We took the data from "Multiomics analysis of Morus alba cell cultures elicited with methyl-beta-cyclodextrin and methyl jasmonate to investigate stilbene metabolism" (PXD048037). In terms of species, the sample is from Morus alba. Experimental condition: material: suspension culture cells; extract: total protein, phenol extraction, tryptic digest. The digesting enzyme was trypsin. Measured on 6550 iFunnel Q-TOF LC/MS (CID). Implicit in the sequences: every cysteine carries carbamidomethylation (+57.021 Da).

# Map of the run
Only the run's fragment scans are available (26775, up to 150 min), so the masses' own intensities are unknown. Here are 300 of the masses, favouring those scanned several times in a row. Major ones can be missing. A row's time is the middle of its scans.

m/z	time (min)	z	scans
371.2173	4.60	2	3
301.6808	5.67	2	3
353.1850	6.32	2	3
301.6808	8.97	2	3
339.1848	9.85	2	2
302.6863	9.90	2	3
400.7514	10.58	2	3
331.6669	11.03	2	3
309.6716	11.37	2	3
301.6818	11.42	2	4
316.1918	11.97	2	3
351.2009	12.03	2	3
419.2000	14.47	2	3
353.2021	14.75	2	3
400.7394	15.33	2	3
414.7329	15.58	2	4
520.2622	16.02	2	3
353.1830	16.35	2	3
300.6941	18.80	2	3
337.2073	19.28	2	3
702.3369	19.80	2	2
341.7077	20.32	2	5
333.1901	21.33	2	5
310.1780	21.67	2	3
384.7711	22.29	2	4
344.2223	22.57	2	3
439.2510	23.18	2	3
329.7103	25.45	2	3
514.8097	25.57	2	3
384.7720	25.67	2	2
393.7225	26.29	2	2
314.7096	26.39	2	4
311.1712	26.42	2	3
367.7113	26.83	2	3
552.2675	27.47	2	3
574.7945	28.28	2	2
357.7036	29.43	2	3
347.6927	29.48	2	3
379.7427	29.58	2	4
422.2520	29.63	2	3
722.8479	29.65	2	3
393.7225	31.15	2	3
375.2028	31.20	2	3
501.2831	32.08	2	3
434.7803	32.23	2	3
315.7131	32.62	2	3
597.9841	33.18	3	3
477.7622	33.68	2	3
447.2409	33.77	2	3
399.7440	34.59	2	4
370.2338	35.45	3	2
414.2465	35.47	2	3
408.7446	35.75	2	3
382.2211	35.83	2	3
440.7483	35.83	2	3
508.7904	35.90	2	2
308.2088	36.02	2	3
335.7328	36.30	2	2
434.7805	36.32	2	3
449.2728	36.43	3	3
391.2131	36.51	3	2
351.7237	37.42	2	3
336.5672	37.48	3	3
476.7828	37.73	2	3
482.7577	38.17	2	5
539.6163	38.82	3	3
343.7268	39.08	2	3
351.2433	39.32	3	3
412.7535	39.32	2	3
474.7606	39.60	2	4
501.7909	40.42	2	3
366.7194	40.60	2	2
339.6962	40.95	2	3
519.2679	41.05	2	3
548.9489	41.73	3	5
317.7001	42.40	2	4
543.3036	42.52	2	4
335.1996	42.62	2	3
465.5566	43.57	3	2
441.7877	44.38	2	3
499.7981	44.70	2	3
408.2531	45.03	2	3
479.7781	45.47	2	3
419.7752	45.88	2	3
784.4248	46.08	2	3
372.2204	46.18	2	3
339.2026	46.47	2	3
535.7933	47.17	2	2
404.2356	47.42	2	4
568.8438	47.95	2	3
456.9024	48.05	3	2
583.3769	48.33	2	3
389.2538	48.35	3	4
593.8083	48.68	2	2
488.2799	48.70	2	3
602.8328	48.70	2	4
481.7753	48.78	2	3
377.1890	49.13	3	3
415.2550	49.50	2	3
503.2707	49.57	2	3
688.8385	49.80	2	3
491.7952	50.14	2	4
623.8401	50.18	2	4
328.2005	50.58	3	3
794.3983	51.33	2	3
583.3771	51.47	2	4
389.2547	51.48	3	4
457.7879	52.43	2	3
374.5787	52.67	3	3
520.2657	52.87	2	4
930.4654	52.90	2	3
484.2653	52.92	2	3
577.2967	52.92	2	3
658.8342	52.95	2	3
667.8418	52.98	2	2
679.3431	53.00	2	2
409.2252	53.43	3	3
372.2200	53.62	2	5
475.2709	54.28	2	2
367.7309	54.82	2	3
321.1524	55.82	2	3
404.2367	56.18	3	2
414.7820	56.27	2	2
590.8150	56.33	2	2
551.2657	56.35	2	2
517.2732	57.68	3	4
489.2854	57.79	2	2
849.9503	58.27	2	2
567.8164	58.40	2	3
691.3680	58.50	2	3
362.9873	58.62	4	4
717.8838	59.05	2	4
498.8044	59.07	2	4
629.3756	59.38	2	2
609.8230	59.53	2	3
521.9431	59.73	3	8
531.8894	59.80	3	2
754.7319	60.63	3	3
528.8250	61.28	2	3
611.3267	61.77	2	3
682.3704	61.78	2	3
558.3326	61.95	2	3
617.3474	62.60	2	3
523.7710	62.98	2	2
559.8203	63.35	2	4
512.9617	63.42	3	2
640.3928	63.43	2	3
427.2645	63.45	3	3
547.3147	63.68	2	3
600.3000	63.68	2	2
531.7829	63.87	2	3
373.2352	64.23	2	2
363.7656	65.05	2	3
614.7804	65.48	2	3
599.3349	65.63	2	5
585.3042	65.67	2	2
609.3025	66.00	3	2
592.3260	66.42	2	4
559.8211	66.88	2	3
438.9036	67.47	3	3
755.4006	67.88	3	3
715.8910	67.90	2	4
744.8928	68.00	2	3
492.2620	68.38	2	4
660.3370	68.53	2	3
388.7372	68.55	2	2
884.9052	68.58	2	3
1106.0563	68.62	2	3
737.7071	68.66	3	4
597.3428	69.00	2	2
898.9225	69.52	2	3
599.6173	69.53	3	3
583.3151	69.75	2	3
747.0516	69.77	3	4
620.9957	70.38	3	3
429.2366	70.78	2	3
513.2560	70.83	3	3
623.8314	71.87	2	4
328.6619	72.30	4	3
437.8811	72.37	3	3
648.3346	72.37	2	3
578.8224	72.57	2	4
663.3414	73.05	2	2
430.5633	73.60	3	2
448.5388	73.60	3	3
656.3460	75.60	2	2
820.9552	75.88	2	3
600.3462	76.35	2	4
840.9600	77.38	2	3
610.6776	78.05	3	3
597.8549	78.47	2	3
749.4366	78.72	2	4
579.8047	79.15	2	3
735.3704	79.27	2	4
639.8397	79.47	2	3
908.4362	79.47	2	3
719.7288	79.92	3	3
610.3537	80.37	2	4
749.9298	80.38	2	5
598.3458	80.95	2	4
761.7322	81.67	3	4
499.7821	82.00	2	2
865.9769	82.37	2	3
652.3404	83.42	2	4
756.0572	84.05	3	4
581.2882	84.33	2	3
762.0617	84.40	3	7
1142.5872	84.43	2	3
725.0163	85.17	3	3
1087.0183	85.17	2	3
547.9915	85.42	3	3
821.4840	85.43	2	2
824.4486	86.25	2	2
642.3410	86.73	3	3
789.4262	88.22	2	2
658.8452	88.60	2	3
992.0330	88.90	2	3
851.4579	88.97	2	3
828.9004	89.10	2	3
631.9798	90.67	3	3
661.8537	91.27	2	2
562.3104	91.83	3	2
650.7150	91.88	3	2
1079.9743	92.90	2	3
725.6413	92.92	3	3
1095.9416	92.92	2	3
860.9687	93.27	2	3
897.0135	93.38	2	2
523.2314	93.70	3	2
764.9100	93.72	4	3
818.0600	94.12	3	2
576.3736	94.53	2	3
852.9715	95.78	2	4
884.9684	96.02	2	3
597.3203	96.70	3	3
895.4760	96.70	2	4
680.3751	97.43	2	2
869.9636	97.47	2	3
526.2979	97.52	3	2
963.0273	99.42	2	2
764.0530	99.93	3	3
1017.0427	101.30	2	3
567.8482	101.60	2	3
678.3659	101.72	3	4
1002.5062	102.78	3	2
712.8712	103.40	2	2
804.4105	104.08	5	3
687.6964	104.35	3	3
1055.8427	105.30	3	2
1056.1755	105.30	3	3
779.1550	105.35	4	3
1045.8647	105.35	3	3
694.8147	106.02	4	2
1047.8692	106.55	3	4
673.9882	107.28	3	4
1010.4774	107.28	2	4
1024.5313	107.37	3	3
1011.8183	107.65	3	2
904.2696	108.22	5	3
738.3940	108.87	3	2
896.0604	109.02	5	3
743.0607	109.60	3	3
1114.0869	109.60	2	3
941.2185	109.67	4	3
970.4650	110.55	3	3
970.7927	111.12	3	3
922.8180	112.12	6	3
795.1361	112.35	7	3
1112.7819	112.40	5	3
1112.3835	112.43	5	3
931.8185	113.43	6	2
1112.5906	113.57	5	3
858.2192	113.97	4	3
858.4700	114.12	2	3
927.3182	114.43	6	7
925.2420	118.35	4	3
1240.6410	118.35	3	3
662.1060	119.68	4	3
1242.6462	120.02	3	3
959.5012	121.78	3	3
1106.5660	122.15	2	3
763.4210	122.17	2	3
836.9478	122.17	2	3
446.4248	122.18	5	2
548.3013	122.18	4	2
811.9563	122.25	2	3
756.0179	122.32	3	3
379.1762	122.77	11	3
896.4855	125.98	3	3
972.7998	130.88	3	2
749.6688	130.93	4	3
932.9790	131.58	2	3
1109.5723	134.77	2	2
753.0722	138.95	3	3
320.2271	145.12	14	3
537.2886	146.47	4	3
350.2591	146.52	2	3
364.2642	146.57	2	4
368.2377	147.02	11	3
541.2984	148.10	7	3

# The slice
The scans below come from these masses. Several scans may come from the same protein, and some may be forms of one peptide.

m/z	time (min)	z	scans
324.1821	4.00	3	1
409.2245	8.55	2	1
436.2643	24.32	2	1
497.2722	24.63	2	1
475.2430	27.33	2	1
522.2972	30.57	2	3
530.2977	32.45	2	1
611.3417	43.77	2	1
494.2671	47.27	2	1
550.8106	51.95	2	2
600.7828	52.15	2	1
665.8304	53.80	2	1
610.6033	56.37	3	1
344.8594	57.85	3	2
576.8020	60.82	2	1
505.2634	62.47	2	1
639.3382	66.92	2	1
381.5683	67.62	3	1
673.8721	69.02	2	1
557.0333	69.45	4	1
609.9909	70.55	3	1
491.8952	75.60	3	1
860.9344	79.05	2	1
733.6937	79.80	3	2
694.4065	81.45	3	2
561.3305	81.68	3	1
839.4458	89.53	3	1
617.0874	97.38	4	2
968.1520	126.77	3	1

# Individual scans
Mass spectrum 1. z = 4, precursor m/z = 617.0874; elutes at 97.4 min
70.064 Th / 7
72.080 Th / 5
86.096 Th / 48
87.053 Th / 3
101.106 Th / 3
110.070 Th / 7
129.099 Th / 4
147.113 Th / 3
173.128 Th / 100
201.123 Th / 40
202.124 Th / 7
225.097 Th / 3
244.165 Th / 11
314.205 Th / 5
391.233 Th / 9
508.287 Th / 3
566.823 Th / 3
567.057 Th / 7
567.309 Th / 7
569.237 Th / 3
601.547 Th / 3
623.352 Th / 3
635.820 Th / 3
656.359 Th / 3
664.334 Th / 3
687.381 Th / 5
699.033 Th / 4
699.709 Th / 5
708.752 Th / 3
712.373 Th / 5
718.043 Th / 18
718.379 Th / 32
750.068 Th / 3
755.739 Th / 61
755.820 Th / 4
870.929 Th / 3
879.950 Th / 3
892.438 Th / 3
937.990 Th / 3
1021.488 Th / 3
Rank 1: SILGLSHGFLLGHLQSEGLDFPK
Assignment confidence: probable, 90%
Lower-ranked matches: none found
Source protein: Acetohydroxy-acid reductoisomerase (L484_004803, W9R9X3, Morus notabilis)
Ions assigned: 70.064 = Imm-P, 86.096 = Imm-L/I, 101.106 = Imm-K, 110.070 = Imm-H, 147.113 = y1, 173.128 = a2, 201.123 = b2, 202.124 = b2 isotope, 225.097 = internal SH, 244.165 = y2, 314.205 = b3, 391.233 = y3, 567.057 = y21++++, 567.309 = y21++++ isotope, 635.820 = y11++, 664.334 = y12++, 699.033 = y19+++, 718.043 = y20+++, 718.379 = y20+++ isotope, 755.739 = y21+++, 892.438 = y8

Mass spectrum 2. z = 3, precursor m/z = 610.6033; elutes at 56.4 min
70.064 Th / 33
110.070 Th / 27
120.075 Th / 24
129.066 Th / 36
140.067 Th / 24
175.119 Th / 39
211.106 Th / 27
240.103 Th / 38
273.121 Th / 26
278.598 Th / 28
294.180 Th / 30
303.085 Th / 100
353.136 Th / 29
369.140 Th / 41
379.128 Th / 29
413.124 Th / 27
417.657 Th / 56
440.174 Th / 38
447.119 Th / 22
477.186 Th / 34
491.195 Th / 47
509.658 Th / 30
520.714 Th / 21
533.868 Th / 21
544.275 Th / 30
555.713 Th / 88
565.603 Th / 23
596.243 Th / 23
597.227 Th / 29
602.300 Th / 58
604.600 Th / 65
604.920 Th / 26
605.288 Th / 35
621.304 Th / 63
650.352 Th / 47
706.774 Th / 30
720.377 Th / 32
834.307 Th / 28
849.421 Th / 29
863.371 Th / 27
Rank 1: N(+0.98)NHSHNEFEVSDMLR
Assignment confidence: outside chance, 30%
Lower-ranked matches: NN(+0.98)HSHNEFEVSDMLR, outside chance, 30%; NNHSHN(+0.98)EFEVSDMLR, outside chance, 25%
These differ only in where the modification sits.
Source protein: Glutamate decarboxylase (L484_007798, W9REF8, Morus notabilis)
Ions assigned under the best match: 110.070 = Imm-H, 175.119 = y1, 353.136 = b6++, 417.657 = b7++, 491.195 = b8++, 555.713 = b9++, 596.243 = b10-H2O++, 604.600 = parent-H2O+++, 604.920 = parent-NH3+++, 621.304 = y5, 720.377 = y6, 834.307 = b7, 849.421 = y7

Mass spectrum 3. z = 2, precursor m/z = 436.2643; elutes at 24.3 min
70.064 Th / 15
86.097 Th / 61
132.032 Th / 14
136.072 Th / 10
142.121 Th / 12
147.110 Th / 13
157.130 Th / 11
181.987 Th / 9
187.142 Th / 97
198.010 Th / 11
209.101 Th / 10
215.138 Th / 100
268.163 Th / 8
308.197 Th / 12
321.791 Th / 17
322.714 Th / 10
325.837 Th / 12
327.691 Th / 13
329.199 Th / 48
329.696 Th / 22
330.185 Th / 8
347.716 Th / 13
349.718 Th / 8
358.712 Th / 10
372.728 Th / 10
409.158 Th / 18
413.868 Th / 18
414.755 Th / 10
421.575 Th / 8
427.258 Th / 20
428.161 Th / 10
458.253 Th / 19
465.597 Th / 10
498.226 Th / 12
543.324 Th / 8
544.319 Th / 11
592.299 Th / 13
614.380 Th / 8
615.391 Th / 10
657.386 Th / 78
Rank 1: not identified

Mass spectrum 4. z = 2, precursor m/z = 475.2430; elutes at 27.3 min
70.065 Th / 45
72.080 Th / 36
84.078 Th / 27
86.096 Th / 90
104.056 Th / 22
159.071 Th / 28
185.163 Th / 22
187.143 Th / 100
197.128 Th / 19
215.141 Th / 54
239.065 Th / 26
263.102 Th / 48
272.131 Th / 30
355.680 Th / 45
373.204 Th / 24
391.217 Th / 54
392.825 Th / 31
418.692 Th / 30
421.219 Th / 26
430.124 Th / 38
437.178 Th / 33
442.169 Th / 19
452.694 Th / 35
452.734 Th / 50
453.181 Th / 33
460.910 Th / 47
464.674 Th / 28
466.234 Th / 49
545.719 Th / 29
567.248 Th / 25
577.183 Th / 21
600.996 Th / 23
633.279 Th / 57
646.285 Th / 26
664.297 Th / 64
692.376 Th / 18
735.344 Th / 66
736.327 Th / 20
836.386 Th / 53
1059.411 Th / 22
Rank 1: ITASELCR
Assignment confidence: probable, 95%
Lower-ranked matches: none found
Source protein: acetyl-CoA carboxytransferase (L484_023614, W9RPK5, Morus notabilis)
Ions assigned: 86.096 = Imm-L/I, 187.143 = a2, 197.128 = b2-H2O, 215.141 = b2, 373.204 = b4, 418.692 = y7++, 466.234 = parent-H2O++, 646.285 = y5-H2O, 664.297 = y5, 735.344 = y6, 836.386 = y7

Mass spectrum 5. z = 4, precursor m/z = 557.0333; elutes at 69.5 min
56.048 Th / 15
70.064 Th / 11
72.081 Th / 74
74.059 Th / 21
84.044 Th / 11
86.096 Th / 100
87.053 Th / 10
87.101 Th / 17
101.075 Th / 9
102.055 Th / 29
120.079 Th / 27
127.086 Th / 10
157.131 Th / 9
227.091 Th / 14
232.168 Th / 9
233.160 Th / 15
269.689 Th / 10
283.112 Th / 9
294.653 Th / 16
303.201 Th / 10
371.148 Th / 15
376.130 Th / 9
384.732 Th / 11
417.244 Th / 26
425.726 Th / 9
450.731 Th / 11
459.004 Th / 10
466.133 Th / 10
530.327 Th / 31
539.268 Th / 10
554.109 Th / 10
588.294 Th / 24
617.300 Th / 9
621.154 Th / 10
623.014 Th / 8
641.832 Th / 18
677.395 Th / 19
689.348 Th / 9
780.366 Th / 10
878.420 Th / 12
Rank 1: unassigned

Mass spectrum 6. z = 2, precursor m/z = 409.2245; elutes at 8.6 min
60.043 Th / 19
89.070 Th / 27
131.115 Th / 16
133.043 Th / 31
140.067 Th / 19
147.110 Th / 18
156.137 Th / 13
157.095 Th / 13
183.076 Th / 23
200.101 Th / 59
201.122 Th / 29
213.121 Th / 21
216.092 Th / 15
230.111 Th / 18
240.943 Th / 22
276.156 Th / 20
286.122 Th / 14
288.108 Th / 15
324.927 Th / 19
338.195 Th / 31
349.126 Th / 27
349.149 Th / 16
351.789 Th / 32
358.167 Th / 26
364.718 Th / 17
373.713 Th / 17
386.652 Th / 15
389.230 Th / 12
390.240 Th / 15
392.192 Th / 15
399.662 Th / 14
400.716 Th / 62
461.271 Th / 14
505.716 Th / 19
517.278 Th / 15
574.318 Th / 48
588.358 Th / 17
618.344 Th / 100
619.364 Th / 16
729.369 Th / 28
Rank 1: AQASALEK
Assignment confidence: probable, 95%
Lower-ranked matches: none found
Source protein: Malate dehydrogenase (L484_021433, W9RPQ1, Morus notabilis)
Ions assigned: 60.043 = Imm-S, 147.110 = y1, 183.076 = b2-NH3, 200.101 = b2, 230.111 = internal ASA, 276.156 = y2, 358.167 = b4, 373.713 = y7++, 389.230 = y3, 400.716 = parent-NH3++, 618.344 = y6, 729.369 = y7-NH3

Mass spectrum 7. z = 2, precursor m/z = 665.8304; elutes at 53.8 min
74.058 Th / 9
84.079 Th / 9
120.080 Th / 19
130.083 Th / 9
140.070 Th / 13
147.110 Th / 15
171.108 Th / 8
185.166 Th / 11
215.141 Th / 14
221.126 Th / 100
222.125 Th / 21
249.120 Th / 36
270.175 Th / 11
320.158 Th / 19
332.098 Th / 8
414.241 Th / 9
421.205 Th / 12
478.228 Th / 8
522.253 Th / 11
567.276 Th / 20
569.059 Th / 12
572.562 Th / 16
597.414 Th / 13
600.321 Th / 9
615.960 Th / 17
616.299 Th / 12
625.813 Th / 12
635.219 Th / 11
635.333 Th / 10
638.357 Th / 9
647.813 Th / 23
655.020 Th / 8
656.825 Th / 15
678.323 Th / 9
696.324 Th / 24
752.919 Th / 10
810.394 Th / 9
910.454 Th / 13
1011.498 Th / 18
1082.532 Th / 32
Rank 1: TFATTLEQEYK
Assignment confidence: secure, 99%
Lower-ranked matches: none found
Source protein: Acetohydroxy-acid reductoisomerase (L484_004803, W9R9X3, Morus notabilis)
Ions assigned: 120.080 = Imm-F, 147.110 = y1, 221.126 = a2, 249.120 = b2, 320.158 = b3, 421.205 = b4, 522.253 = b5, 567.276 = y4, 635.333 = b6, 656.825 = parent-H2O++, 696.324 = y5, 910.454 = y7, 1011.498 = y8, 1082.532 = y9

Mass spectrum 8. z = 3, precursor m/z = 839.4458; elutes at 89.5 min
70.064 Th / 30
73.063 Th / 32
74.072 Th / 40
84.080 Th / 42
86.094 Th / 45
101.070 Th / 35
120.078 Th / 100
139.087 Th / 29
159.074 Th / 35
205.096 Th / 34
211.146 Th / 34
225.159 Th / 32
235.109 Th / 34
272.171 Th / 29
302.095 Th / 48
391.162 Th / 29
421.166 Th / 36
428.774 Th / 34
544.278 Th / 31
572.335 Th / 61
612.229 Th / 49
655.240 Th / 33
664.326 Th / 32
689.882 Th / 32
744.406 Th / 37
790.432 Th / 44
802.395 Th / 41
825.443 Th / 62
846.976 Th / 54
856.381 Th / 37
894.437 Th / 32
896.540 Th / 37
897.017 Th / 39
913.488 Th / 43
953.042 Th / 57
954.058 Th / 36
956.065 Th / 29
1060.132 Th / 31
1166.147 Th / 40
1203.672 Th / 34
Rank 1: GEDFYLVLSHNQLSGKIPASLGK(+43.01)
Assignment confidence: outside chance, 30%
Lower-ranked matches: GEDFYLVLSHNQLSGK(+43.01)IPASLGK, outside chance, 5%
These differ only in where the modification sits.
Source protein: Polygalacturonase inhibitor (L484_028058, W9SID6, Morus notabilis), if the peptide is right
Ions assigned under the best match: 70.064 = Imm-P, 84.080 = Imm-K-NH3, 86.094 = Imm-L/I, 101.070 = Imm-Q, 120.078 = Imm-F, 159.074 = a2, 302.095 = b3, 428.774 = y8++, 612.229 = b5, 790.432 = y15++, 802.395 = b14++, 846.976 = y16++, 953.042 = y18++

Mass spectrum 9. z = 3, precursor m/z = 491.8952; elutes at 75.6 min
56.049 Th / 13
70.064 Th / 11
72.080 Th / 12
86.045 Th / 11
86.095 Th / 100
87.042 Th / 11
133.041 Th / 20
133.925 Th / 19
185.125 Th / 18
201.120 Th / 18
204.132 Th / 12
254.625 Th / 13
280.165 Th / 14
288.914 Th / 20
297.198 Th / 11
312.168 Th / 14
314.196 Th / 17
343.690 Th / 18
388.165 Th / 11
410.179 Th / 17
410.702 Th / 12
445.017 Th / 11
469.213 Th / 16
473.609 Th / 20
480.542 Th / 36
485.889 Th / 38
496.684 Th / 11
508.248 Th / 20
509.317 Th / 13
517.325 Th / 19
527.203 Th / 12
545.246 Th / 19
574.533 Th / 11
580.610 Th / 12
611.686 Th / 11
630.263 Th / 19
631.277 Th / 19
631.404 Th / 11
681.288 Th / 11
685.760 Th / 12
Rank 1: not identified

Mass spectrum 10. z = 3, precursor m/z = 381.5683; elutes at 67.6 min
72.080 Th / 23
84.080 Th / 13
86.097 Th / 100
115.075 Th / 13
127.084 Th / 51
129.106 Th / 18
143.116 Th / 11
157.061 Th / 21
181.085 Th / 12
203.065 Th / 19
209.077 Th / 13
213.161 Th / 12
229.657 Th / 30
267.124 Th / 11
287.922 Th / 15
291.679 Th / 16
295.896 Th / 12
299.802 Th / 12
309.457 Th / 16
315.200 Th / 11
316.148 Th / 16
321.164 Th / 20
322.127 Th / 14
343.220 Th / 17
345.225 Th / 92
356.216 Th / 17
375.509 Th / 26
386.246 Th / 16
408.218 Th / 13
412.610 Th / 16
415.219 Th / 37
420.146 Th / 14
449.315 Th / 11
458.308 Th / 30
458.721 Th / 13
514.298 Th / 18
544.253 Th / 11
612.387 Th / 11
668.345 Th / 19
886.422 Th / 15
Rank 1: SDIVVK(+43.01)IGLR
Assignment confidence: probable, 90%
Lower-ranked matches: none found
Source protein: Acetohydroxy-acid reductoisomerase (L484_004803, W9R9X3, Morus notabilis)
Ions assigned: 72.080 = Imm-V, 86.097 = Imm-L/I, 203.065 = b2, 229.657 = y4++, 316.148 = b3, 345.225 = y3, 415.219 = b4, 458.308 = y4, 612.387 = y5-NH3

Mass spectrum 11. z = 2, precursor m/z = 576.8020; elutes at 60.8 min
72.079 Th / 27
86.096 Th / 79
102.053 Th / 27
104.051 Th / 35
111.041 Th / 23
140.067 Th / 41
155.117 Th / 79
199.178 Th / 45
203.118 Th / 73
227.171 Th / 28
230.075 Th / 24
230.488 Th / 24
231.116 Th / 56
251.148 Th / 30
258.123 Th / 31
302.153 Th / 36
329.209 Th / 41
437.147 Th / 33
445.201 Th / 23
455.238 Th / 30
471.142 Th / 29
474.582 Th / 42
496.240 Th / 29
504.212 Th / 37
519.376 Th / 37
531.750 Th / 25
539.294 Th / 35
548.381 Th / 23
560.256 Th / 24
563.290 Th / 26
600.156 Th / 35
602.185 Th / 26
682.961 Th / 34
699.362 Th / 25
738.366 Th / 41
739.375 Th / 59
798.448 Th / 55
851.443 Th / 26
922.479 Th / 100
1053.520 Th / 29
Rank 1: VMAIELGEYK
Assignment confidence: secure, 99%
Lower-ranked matches: none found
Source protein: 3-oxoacyl-[acyl-carrier-protein] reductase FabG (L484_014679, W9SM73, Morus notabilis)
Ions assigned: 72.079 = Imm-V, 86.096 = Imm-L/I, 104.051 = Imm-M, 203.118 = a2, 231.116 = b2, 302.153 = b3, 496.240 = y4, 738.366 = y6, 851.443 = y7, 922.479 = y8, 1053.520 = y9

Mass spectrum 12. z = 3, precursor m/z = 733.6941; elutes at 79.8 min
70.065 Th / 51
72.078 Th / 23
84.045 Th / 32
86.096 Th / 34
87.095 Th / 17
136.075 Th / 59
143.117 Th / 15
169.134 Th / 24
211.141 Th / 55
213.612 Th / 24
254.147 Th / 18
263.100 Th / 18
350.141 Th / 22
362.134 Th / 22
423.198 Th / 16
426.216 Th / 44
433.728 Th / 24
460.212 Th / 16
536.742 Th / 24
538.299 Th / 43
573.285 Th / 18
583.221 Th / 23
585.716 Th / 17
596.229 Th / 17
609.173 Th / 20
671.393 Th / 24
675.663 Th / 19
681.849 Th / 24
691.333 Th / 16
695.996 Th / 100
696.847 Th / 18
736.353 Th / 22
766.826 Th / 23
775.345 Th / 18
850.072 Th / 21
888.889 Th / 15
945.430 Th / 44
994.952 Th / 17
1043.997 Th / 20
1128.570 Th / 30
Rank 1: IPVGGNLQSFDYTAYFHNR
Assignment confidence: probable, 90%
Lower-ranked matches: none found
Source protein: Polygalacturonase inhibitor (L484_028058, W9SID6, Morus notabilis)
Ions assigned: 70.065 = Imm-P, 72.078 = Imm-V, 84.045 = Imm-Q-NH3, 86.096 = Imm-L/I, 136.075 = Imm-Y, 211.141 = b2, 213.612 = y3++, 254.147 = internal PVG, 263.100 = internal FD, 426.216 = y3, 538.299 = b6, 573.285 = y4, 695.996 = y18+++, 736.353 = y5, 945.430 = y16++, 994.952 = y17++, 1128.570 = b11

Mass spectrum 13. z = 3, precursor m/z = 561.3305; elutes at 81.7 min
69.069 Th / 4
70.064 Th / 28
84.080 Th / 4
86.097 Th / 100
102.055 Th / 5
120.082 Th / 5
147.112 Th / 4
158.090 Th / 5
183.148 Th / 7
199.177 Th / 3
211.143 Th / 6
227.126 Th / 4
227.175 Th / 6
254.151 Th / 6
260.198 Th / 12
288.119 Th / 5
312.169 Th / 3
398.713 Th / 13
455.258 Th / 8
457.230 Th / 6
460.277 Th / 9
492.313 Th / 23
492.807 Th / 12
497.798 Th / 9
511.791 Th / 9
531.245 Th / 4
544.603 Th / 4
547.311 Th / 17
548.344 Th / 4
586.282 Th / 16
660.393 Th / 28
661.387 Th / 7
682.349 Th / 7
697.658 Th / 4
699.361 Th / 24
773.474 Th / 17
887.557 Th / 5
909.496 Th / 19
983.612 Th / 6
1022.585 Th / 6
Rank 1: KAEQELPLILSAELK
Assignment confidence: secure, 99%
Lower-ranked matches: none found
Source protein: VOC domain-containing protein (L484_015849, W9RDZ4, Morus notabilis)
Ions assigned: 70.064 = Imm-P, 84.080 = Imm-K-NH3, 86.097 = Imm-L/I, 102.055 = Imm-E, 147.112 = y1, 183.148 = internal LP-CO, 211.143 = internal LP, 227.175 = internal LI, 260.198 = y2, 288.119 = internal SAE, 398.713 = b7++, 455.258 = b8++, 460.277 = y4, 492.313 = y9++, 511.791 = b9++, 547.311 = y5, 586.282 = b5, 660.393 = y6, 682.349 = b6-NH3, 699.361 = b6, 773.474 = y7, 909.496 = b8, 983.612 = y9, 1022.585 = b9

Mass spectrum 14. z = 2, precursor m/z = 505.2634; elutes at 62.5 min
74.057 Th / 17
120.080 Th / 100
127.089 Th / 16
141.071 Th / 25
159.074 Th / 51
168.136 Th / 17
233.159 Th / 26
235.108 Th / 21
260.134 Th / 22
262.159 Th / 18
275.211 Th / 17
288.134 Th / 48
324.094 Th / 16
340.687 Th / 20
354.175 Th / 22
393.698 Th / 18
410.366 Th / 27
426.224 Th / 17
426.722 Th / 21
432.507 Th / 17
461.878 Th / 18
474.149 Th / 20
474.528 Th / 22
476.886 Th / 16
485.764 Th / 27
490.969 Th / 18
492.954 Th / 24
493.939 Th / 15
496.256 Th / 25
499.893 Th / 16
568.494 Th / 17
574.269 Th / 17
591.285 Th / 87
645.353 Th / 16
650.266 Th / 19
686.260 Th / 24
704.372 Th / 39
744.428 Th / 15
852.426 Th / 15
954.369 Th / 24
Rank 1: ASFLETWR
Assignment confidence: probable, 90%
Lower-ranked matches: none found
Source protein: Beta-adaptin-like protein (L484_024245, W9QHB1, Morus notabilis)
Ions assigned: 120.080 = Imm-F, 159.074 = b2, 288.134 = b3-H2O, 426.224 = y6++, 496.256 = parent-H2O++, 574.269 = y4-NH3, 591.285 = y4, 704.372 = y5

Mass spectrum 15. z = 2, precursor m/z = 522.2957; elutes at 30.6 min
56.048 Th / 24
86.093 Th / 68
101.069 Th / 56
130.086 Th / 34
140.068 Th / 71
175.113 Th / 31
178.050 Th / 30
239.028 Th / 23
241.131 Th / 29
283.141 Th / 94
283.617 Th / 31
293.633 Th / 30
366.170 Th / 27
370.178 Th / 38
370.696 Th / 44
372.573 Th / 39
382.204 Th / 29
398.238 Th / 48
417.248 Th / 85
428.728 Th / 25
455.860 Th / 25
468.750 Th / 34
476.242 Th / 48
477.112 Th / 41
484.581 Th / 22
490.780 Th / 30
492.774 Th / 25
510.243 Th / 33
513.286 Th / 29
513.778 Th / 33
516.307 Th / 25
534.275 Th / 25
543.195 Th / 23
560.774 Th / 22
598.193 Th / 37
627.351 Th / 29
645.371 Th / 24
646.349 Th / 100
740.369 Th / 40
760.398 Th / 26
Rank 1: not identified

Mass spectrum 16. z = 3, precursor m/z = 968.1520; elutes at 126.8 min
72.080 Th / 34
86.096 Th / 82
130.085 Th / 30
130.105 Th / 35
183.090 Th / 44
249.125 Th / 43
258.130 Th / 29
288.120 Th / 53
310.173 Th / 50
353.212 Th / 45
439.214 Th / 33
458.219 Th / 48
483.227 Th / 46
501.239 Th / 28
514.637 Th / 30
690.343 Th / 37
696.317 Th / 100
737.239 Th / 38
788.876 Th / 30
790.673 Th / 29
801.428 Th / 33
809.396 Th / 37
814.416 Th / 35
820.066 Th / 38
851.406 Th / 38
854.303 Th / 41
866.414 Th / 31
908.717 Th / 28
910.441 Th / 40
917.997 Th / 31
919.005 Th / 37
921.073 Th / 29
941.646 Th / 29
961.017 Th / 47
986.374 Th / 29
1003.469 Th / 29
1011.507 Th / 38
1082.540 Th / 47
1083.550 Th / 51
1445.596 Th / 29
Relative to scan 7, this peptide measures about 1571.79 Da heavier. The peaks in common include that scan's y5, y7, y8 and y9.
Rank 1: ATDVALGWSVALGSPFTFATTLEQEYK
Assignment confidence: probable, 90%
Lower-ranked matches: none found
Source protein: Acetohydroxy-acid reductoisomerase (L484_004803, W9R9X3, Morus notabilis)
Ions assigned: 72.080 = Imm-V, 86.096 = Imm-L/I, 130.085 = y1-NH3, 288.120 = b3, 310.173 = y2, 439.214 = y3, 458.219 = b5, 696.317 = y5, 809.396 = y6, 814.416 = b8, 851.406 = y15-NH3++, 910.441 = y7, 1011.507 = y8, 1082.540 = y9, 1083.550 = y9 isotope

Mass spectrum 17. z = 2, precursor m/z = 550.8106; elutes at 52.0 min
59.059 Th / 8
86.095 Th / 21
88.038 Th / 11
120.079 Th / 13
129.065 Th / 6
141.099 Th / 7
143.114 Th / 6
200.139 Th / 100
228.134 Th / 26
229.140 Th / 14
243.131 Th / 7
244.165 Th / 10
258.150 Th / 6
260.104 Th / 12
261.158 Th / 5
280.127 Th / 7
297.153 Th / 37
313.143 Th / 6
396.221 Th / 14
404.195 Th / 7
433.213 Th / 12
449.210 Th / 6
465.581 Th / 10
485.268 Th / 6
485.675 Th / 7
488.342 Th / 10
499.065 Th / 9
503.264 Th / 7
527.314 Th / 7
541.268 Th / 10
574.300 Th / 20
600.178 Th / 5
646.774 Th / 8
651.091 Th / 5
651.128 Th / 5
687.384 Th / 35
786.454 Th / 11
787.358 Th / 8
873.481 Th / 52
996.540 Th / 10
Rank 1: NISVIAVCPK
Assignment confidence: secure, 99%
Lower-ranked matches: none found
Source protein: Acetohydroxy-acid reductoisomerase (L484_004803, W9R9X3, Morus notabilis)
Ions assigned: 86.095 = Imm-L/I, 200.139 = a2, 228.134 = b2, 244.165 = y2, 260.104 = internal VC, 297.153 = b3-H2O, 396.221 = b4-H2O, 404.195 = y3, 485.268 = y9-NH3++, 503.264 = y4, 527.314 = b5, 574.300 = y5, 687.384 = y6, 786.454 = y7, 873.481 = y8

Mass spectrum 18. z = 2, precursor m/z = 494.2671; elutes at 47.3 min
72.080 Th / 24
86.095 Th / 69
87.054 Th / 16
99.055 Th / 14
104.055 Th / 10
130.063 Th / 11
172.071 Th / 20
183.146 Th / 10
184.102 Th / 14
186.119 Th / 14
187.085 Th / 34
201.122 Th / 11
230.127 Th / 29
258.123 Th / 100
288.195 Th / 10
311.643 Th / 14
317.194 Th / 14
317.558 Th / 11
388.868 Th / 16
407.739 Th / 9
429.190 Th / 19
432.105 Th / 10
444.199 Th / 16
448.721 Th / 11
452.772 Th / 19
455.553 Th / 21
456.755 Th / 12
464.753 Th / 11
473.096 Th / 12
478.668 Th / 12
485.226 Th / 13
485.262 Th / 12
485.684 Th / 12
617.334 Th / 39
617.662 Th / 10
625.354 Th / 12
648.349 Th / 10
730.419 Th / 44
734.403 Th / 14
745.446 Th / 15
Rank 1: AWLSNVAAR
Assignment confidence: probable, 90%
Lower-ranked matches: none found
Source protein: 3-oxoacyl-[acyl-carrier-protein] reductase FabG (L484_014679, W9SM73, Morus notabilis)
Ions assigned: 72.080 = Imm-V, 86.095 = Imm-L/I, 87.054 = Imm-N, 201.122 = internal LS, 230.127 = a2, 258.123 = b2, 317.194 = y3, 485.262 = parent-H2O++, 617.334 = y6, 730.419 = y7

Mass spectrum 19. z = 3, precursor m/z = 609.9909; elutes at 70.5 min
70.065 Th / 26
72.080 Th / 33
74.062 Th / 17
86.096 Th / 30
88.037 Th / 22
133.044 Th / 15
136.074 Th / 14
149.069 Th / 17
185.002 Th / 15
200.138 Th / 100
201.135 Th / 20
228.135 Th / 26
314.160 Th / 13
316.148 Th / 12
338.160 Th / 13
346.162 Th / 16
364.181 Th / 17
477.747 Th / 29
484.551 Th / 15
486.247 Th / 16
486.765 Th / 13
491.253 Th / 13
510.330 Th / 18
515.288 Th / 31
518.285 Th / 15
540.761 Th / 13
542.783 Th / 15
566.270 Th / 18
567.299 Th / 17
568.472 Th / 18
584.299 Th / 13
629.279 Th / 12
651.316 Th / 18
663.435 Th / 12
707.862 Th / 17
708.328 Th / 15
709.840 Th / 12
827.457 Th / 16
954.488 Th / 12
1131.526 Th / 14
Rank 1: not identified

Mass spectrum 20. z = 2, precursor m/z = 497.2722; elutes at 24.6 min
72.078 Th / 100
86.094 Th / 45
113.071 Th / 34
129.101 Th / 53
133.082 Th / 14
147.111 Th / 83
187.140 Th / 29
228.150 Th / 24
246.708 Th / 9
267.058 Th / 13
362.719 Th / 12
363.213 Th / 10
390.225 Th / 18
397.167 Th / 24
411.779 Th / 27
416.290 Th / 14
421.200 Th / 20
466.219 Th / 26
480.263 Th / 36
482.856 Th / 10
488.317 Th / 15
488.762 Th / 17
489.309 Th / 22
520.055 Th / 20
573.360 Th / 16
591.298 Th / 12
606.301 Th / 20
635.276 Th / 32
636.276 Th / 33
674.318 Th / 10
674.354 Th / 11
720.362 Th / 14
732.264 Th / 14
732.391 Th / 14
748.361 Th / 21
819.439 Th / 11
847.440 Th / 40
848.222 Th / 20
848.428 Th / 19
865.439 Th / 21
Rank 1: KMVM(+15.99)EIVK
Assignment confidence: uncertain, 60%
Lower-ranked matches: KM(+15.99)VMEIVK, outside chance, 20%
These differ only in where the modification sits.
Source protein: glucomannan 4-beta-mannosyltransferase (L484_003290, W9QH97, Morus notabilis), if the peptide is right
Ions assigned under the best match: 72.078 = Imm-V, 86.094 = Imm-L/I, 129.101 = y1-H2O, 147.111 = y1, 488.317 = y4, 488.762 = parent-NH3++, 635.276 = b5, 748.361 = b6, 819.439 = a7, 847.440 = b7, 848.428 = y7-NH3, 865.439 = y7

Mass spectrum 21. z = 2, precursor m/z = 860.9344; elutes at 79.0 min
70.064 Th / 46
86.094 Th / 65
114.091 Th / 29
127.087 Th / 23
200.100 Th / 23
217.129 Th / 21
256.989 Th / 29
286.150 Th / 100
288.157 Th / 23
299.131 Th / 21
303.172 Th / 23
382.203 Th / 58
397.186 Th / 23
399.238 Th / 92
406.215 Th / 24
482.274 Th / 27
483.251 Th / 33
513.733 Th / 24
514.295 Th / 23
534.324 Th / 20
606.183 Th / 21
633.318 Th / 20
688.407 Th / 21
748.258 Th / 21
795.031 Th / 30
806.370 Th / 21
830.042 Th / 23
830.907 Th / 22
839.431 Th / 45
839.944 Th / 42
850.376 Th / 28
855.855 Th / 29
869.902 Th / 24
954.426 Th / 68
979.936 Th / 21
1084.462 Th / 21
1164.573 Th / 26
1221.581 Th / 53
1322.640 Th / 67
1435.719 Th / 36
Rank 1: NK(+43.01)LTGPIPDSFGEFR
Assignment confidence: uncertain, 40%
Lower-ranked matches: none found
Source protein: Polygalacturonase inhibitor (L484_028058, W9SID6, Morus notabilis), if the peptide is right
Ions assigned: 70.064 = Imm-P, 86.094 = Imm-L/I, 286.150 = b2, 382.203 = b3-NH3, 399.238 = b3, 482.274 = b4-H2O, 483.251 = b4-NH3, 954.426 = y8, 1164.573 = y10, 1221.581 = y11, 1322.640 = y12, 1435.719 = y13

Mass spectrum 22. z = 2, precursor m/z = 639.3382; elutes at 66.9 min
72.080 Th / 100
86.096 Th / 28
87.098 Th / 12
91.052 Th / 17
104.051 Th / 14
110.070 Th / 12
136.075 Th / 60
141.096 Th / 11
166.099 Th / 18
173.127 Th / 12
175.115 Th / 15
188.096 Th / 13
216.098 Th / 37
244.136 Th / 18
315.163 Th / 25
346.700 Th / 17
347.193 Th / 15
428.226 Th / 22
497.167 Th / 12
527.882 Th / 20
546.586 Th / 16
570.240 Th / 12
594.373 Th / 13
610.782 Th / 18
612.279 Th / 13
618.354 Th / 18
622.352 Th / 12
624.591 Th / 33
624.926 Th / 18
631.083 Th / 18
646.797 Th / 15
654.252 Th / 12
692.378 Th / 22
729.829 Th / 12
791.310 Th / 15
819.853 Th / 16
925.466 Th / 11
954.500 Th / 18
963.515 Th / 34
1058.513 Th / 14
Rank 1: unassigned

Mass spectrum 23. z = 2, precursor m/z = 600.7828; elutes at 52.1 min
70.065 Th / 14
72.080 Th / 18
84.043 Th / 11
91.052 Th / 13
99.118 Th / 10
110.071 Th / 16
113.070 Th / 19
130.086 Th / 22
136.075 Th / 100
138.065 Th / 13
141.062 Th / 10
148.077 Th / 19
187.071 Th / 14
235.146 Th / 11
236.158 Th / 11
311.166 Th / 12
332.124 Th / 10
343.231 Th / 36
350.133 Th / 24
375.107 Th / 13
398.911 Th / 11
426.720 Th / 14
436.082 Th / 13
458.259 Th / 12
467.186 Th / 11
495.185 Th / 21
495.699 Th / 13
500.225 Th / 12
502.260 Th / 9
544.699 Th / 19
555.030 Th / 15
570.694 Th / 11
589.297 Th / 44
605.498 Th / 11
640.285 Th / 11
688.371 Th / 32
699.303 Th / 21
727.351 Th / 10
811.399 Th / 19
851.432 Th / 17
Rank 1: EGYYVMDPVK
Assignment confidence: secure, 99%
Lower-ranked matches: none found
Source protein: Glutamate decarboxylase (L484_007798, W9REF8, Morus notabilis)
Ions assigned: 70.065 = Imm-P, 72.080 = Imm-V, 84.043 = Imm-E-H2O, 130.086 = y1-NH3, 136.075 = Imm-Y, 187.071 = b2, 332.124 = b3-H2O, 343.231 = y3, 350.133 = b3, 458.259 = y4, 495.185 = b4-H2O, 589.297 = y5, 688.371 = y6, 851.432 = y7

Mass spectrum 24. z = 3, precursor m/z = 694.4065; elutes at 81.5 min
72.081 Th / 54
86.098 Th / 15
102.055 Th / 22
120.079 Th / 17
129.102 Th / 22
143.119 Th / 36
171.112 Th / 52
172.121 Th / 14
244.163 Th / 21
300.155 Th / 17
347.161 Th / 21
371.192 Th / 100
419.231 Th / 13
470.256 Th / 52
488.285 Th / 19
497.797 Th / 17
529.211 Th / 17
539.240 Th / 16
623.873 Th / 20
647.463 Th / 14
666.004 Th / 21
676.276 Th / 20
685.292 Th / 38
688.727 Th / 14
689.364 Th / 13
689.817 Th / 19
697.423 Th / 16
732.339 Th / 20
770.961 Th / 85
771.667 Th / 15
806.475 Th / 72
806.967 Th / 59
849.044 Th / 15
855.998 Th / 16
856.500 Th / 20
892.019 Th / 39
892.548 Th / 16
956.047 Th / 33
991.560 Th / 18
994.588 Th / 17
Rank 1: VAEAVAFTAVKPQLLVEAPK
Assignment confidence: probable, 90%
Lower-ranked matches: none found
Source protein: VOC domain-containing protein (L484_015849, W9RDZ4, Morus notabilis)
Ions assigned: 72.081 = Imm-V, 86.098 = Imm-L/I, 102.055 = Imm-E, 120.079 = Imm-F, 129.102 = y1-H2O, 143.119 = a2, 171.112 = b2, 244.163 = y2, 300.155 = b3, 371.192 = b4, 470.256 = b5, 497.797 = y9++, 688.727 = parent-NH3+++, 697.423 = y13++, 770.961 = y14++, 806.475 = y15++, 855.998 = y16++, 856.500 = y16++ isotope, 956.047 = y18++, 991.560 = y19++, 994.588 = y9

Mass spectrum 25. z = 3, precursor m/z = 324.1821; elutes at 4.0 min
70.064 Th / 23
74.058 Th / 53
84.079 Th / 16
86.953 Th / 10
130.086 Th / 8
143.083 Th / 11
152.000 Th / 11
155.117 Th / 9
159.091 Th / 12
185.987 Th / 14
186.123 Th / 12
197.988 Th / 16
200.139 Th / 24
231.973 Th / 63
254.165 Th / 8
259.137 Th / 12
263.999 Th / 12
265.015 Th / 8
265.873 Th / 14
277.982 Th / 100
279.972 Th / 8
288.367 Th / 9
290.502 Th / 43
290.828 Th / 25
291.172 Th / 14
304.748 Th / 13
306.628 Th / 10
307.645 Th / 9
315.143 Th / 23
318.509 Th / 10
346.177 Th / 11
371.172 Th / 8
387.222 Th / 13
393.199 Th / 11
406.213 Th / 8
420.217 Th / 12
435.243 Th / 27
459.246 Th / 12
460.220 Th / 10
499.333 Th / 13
Rank 1: TPSGEKPVR
Assignment confidence: uncertain, 45%
Lower-ranked matches: none found
Source protein: Malate dehydrogenase (L484_021433, W9RPQ1, Morus notabilis), if the peptide is right
Ions assigned: 70.064 = Imm-P, 186.123 = y3++, 290.502 = y8+++, 318.509 = parent-NH3+++, 435.243 = y8++, 499.333 = y4

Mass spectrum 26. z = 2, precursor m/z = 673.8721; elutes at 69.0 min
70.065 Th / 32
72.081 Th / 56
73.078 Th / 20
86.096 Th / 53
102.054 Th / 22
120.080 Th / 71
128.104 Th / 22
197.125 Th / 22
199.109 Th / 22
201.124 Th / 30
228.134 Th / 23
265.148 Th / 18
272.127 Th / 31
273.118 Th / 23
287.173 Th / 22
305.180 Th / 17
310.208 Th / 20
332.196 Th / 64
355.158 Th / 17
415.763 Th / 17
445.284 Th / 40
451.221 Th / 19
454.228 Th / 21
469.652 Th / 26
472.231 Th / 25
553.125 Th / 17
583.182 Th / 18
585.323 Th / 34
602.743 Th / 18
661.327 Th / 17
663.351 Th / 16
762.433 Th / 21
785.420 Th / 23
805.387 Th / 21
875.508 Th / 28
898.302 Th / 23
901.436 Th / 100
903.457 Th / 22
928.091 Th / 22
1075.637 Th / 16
Rank 1: DGVTVLVTGSLTGK
Assignment confidence: probable, 90%
Lower-ranked matches: none found
Source protein: Putative G3BP-like protein (L484_021031, W9QR06, Morus notabilis)
Ions assigned: 72.081 = Imm-V, 86.096 = Imm-L/I, 272.127 = b3, 287.173 = y3-H2O, 305.180 = y3, 355.158 = b4-H2O, 454.228 = b5-H2O, 472.231 = b5, 585.323 = b6, 762.433 = y8, 875.508 = y9, 1075.637 = y11

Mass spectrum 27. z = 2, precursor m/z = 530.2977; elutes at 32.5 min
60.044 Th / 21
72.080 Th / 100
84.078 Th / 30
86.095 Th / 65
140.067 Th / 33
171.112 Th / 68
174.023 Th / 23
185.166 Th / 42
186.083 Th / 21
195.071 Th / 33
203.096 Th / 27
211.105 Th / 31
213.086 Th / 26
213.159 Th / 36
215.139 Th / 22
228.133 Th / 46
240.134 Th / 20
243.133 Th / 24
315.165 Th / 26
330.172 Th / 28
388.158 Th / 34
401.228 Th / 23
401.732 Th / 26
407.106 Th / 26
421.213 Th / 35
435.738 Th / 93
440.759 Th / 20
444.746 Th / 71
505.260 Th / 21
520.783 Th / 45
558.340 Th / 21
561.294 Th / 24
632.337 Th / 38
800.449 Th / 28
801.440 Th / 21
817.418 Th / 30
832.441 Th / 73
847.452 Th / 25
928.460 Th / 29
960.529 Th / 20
Rank 1: VQSLAESGIR
Assignment confidence: favoured, 65%
Lower-ranked matches: none found
Source protein: Leucoanthocyanidin dioxygenase (L484_016409, W9RNE6, Morus notabilis), if the peptide is right
Ions assigned: 60.044 = Imm-S, 72.080 = Imm-V, 86.095 = Imm-L/I, 211.105 = b2-NH3, 228.133 = b2, 315.165 = b3, 561.294 = y5, 632.337 = y6, 832.441 = y8, 960.529 = y9

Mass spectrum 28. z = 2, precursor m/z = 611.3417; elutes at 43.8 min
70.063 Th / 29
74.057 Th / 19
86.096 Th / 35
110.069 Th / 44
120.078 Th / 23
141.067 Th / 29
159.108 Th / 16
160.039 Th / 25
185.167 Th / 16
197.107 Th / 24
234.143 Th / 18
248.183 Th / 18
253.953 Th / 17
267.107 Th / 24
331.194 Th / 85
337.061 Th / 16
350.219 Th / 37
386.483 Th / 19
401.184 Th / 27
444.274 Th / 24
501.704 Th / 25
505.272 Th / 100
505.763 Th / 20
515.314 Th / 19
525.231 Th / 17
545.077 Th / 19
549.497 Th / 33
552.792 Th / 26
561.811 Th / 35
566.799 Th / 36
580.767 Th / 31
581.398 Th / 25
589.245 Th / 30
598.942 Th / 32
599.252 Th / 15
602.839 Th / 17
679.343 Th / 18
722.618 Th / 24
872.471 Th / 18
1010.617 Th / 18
Rank 1: VLHELDALPSK
Assignment confidence: probable, 90%
Lower-ranked matches: none found
Source protein: Glutamate decarboxylase (L484_007798, W9REF8, Morus notabilis)
Ions assigned: 70.063 = Imm-P, 86.096 = Imm-L/I, 110.069 = Imm-H, 185.167 = a2, 234.143 = y2, 267.107 = internal HE, 331.194 = y3, 350.219 = b3, 444.274 = y4, 505.272 = y9++, 515.314 = y5, 561.811 = y10++, 602.839 = parent-NH3++, 872.471 = y8

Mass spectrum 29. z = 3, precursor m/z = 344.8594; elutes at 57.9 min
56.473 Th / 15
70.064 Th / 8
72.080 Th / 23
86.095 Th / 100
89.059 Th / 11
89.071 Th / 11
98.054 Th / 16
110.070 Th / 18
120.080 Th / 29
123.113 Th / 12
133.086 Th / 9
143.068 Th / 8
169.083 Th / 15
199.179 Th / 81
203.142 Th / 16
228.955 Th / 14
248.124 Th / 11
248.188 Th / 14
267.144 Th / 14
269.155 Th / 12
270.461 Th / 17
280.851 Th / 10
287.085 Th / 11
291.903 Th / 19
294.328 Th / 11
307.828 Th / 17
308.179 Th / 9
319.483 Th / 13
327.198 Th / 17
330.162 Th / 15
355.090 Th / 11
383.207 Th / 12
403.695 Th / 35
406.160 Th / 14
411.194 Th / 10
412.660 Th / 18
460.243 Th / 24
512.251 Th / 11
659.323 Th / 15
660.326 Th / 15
Rank 1: LLFFEHAR
Assignment confidence: secure, 99%
Lower-ranked matches: none found
Source protein: Mitochondrial import receptor subunit TOM20 (L484_010770, W9SIJ1, Morus notabilis)
Ions assigned: 86.095 = Imm-L/I, 110.070 = Imm-H, 120.080 = Imm-F, 199.179 = a2, 330.162 = y5++, 383.207 = y3, 403.695 = y6++, 512.251 = y4, 659.323 = y5

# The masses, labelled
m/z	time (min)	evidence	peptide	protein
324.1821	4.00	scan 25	TPSGEKPVR (only a guess)	Malate dehydrogenase (W9RPQ1), if the peptide is right
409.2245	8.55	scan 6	AQASALEK	Malate dehydrogenase (W9RPQ1)
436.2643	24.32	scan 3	unknown	-
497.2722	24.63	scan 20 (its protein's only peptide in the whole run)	KMVM(+15.99)EIVK (uncertain)	glucomannan 4-beta-mannosyltransferase (W9QH97), if the peptide is right (rests on one peptide)
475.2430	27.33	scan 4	ITASELCR	acetyl-CoA carboxytransferase (W9RPK5)
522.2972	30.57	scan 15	unknown	-
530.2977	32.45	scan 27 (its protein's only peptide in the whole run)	VQSLAESGIR (uncertain)	Leucoanthocyanidin dioxygenase (W9RNE6), if the peptide is right (rests on one peptide)
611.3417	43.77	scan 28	VLHELDALPSK	Glutamate decarboxylase (W9REF8)
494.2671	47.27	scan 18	AWLSNVAAR	3-oxoacyl-[acyl-carrier-protein] reductase FabG (W9SM73)
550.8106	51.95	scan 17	NISVIAVCPK	Acetohydroxy-acid reductoisomerase (W9R9X3)
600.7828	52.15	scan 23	EGYYVMDPVK	Glutamate decarboxylase (W9REF8)
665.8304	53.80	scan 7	TFATTLEQEYK	Acetohydroxy-acid reductoisomerase (W9R9X3)
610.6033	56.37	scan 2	N(+0.98)NHSHNEFEVSDMLR (site uncertain)	Glutamate decarboxylase (W9REF8)
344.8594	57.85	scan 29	LLFFEHAR	Mitochondrial import receptor subunit TOM20 (W9SIJ1)
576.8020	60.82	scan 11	VMAIELGEYK	3-oxoacyl-[acyl-carrier-protein] reductase FabG (W9SM73)
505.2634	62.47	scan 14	ASFLETWR	Beta-adaptin-like protein (W9QHB1)
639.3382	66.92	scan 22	unknown	-
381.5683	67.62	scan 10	SDIVVK(+43.01)IGLR	Acetohydroxy-acid reductoisomerase (W9R9X3)
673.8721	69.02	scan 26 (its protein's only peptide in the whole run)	DGVTVLVTGSLTGK	Putative G3BP-like protein (W9QR06) (rests on one peptide)
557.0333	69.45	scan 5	unknown	-
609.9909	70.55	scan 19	unknown	-
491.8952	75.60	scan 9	unknown	-
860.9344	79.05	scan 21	NK(+43.01)LTGPIPDSFGEFR (only a guess)	Polygalacturonase inhibitor (W9SID6), if the peptide is right
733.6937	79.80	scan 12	IPVGGNLQSFDYTAYFHNR	Polygalacturonase inhibitor (W9SID6)
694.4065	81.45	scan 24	VAEAVAFTAVKPQLLVEAPK	VOC domain-containing protein (W9RDZ4)
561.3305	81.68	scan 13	KAEQELPLILSAELK	VOC domain-containing protein (W9RDZ4)
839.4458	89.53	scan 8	GEDFYLVLSHNQLSGKIPASLGK(+43.01) (only a guess)	Polygalacturonase inhibitor (W9SID6), if the peptide is right
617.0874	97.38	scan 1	SILGLSHGFLLGHLQSEGLDFPK	Acetohydroxy-acid reductoisomerase (W9R9X3)
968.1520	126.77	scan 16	ATDVALGWSVALGSPFTFATTLEQEYK	Acetohydroxy-acid reductoisomerase (W9R9X3)

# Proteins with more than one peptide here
- Scans 1, 7, 10, 16 and 17: 5 peptides of Acetohydroxy-acid reductoisomerase (L484_004803, W9R9X3, Morus notabilis). These scans cover residues 139-148, 206-238 and 273-299 of its 427 residues.
- Scans 2, 23 and 28: 3 peptides of Glutamate decarboxylase (L484_007798, W9REF8, Morus notabilis). These scans cover residues 48-57, 245-259 and 303-313 of its 364 residues.
- Scans 11 and 18: 2 peptides of 3-oxoacyl-[acyl-carrier-protein] reductase FabG (L484_014679, W9SM73, Morus notabilis). These scans cover residues 207-216 and 239-247 of its 488 residues.
- Scans 13 and 24: 2 peptides of VOC domain-containing protein (L484_015849, W9RDZ4, Morus notabilis). These scans cover residues 14-33 and 59-73 of its 164 residues.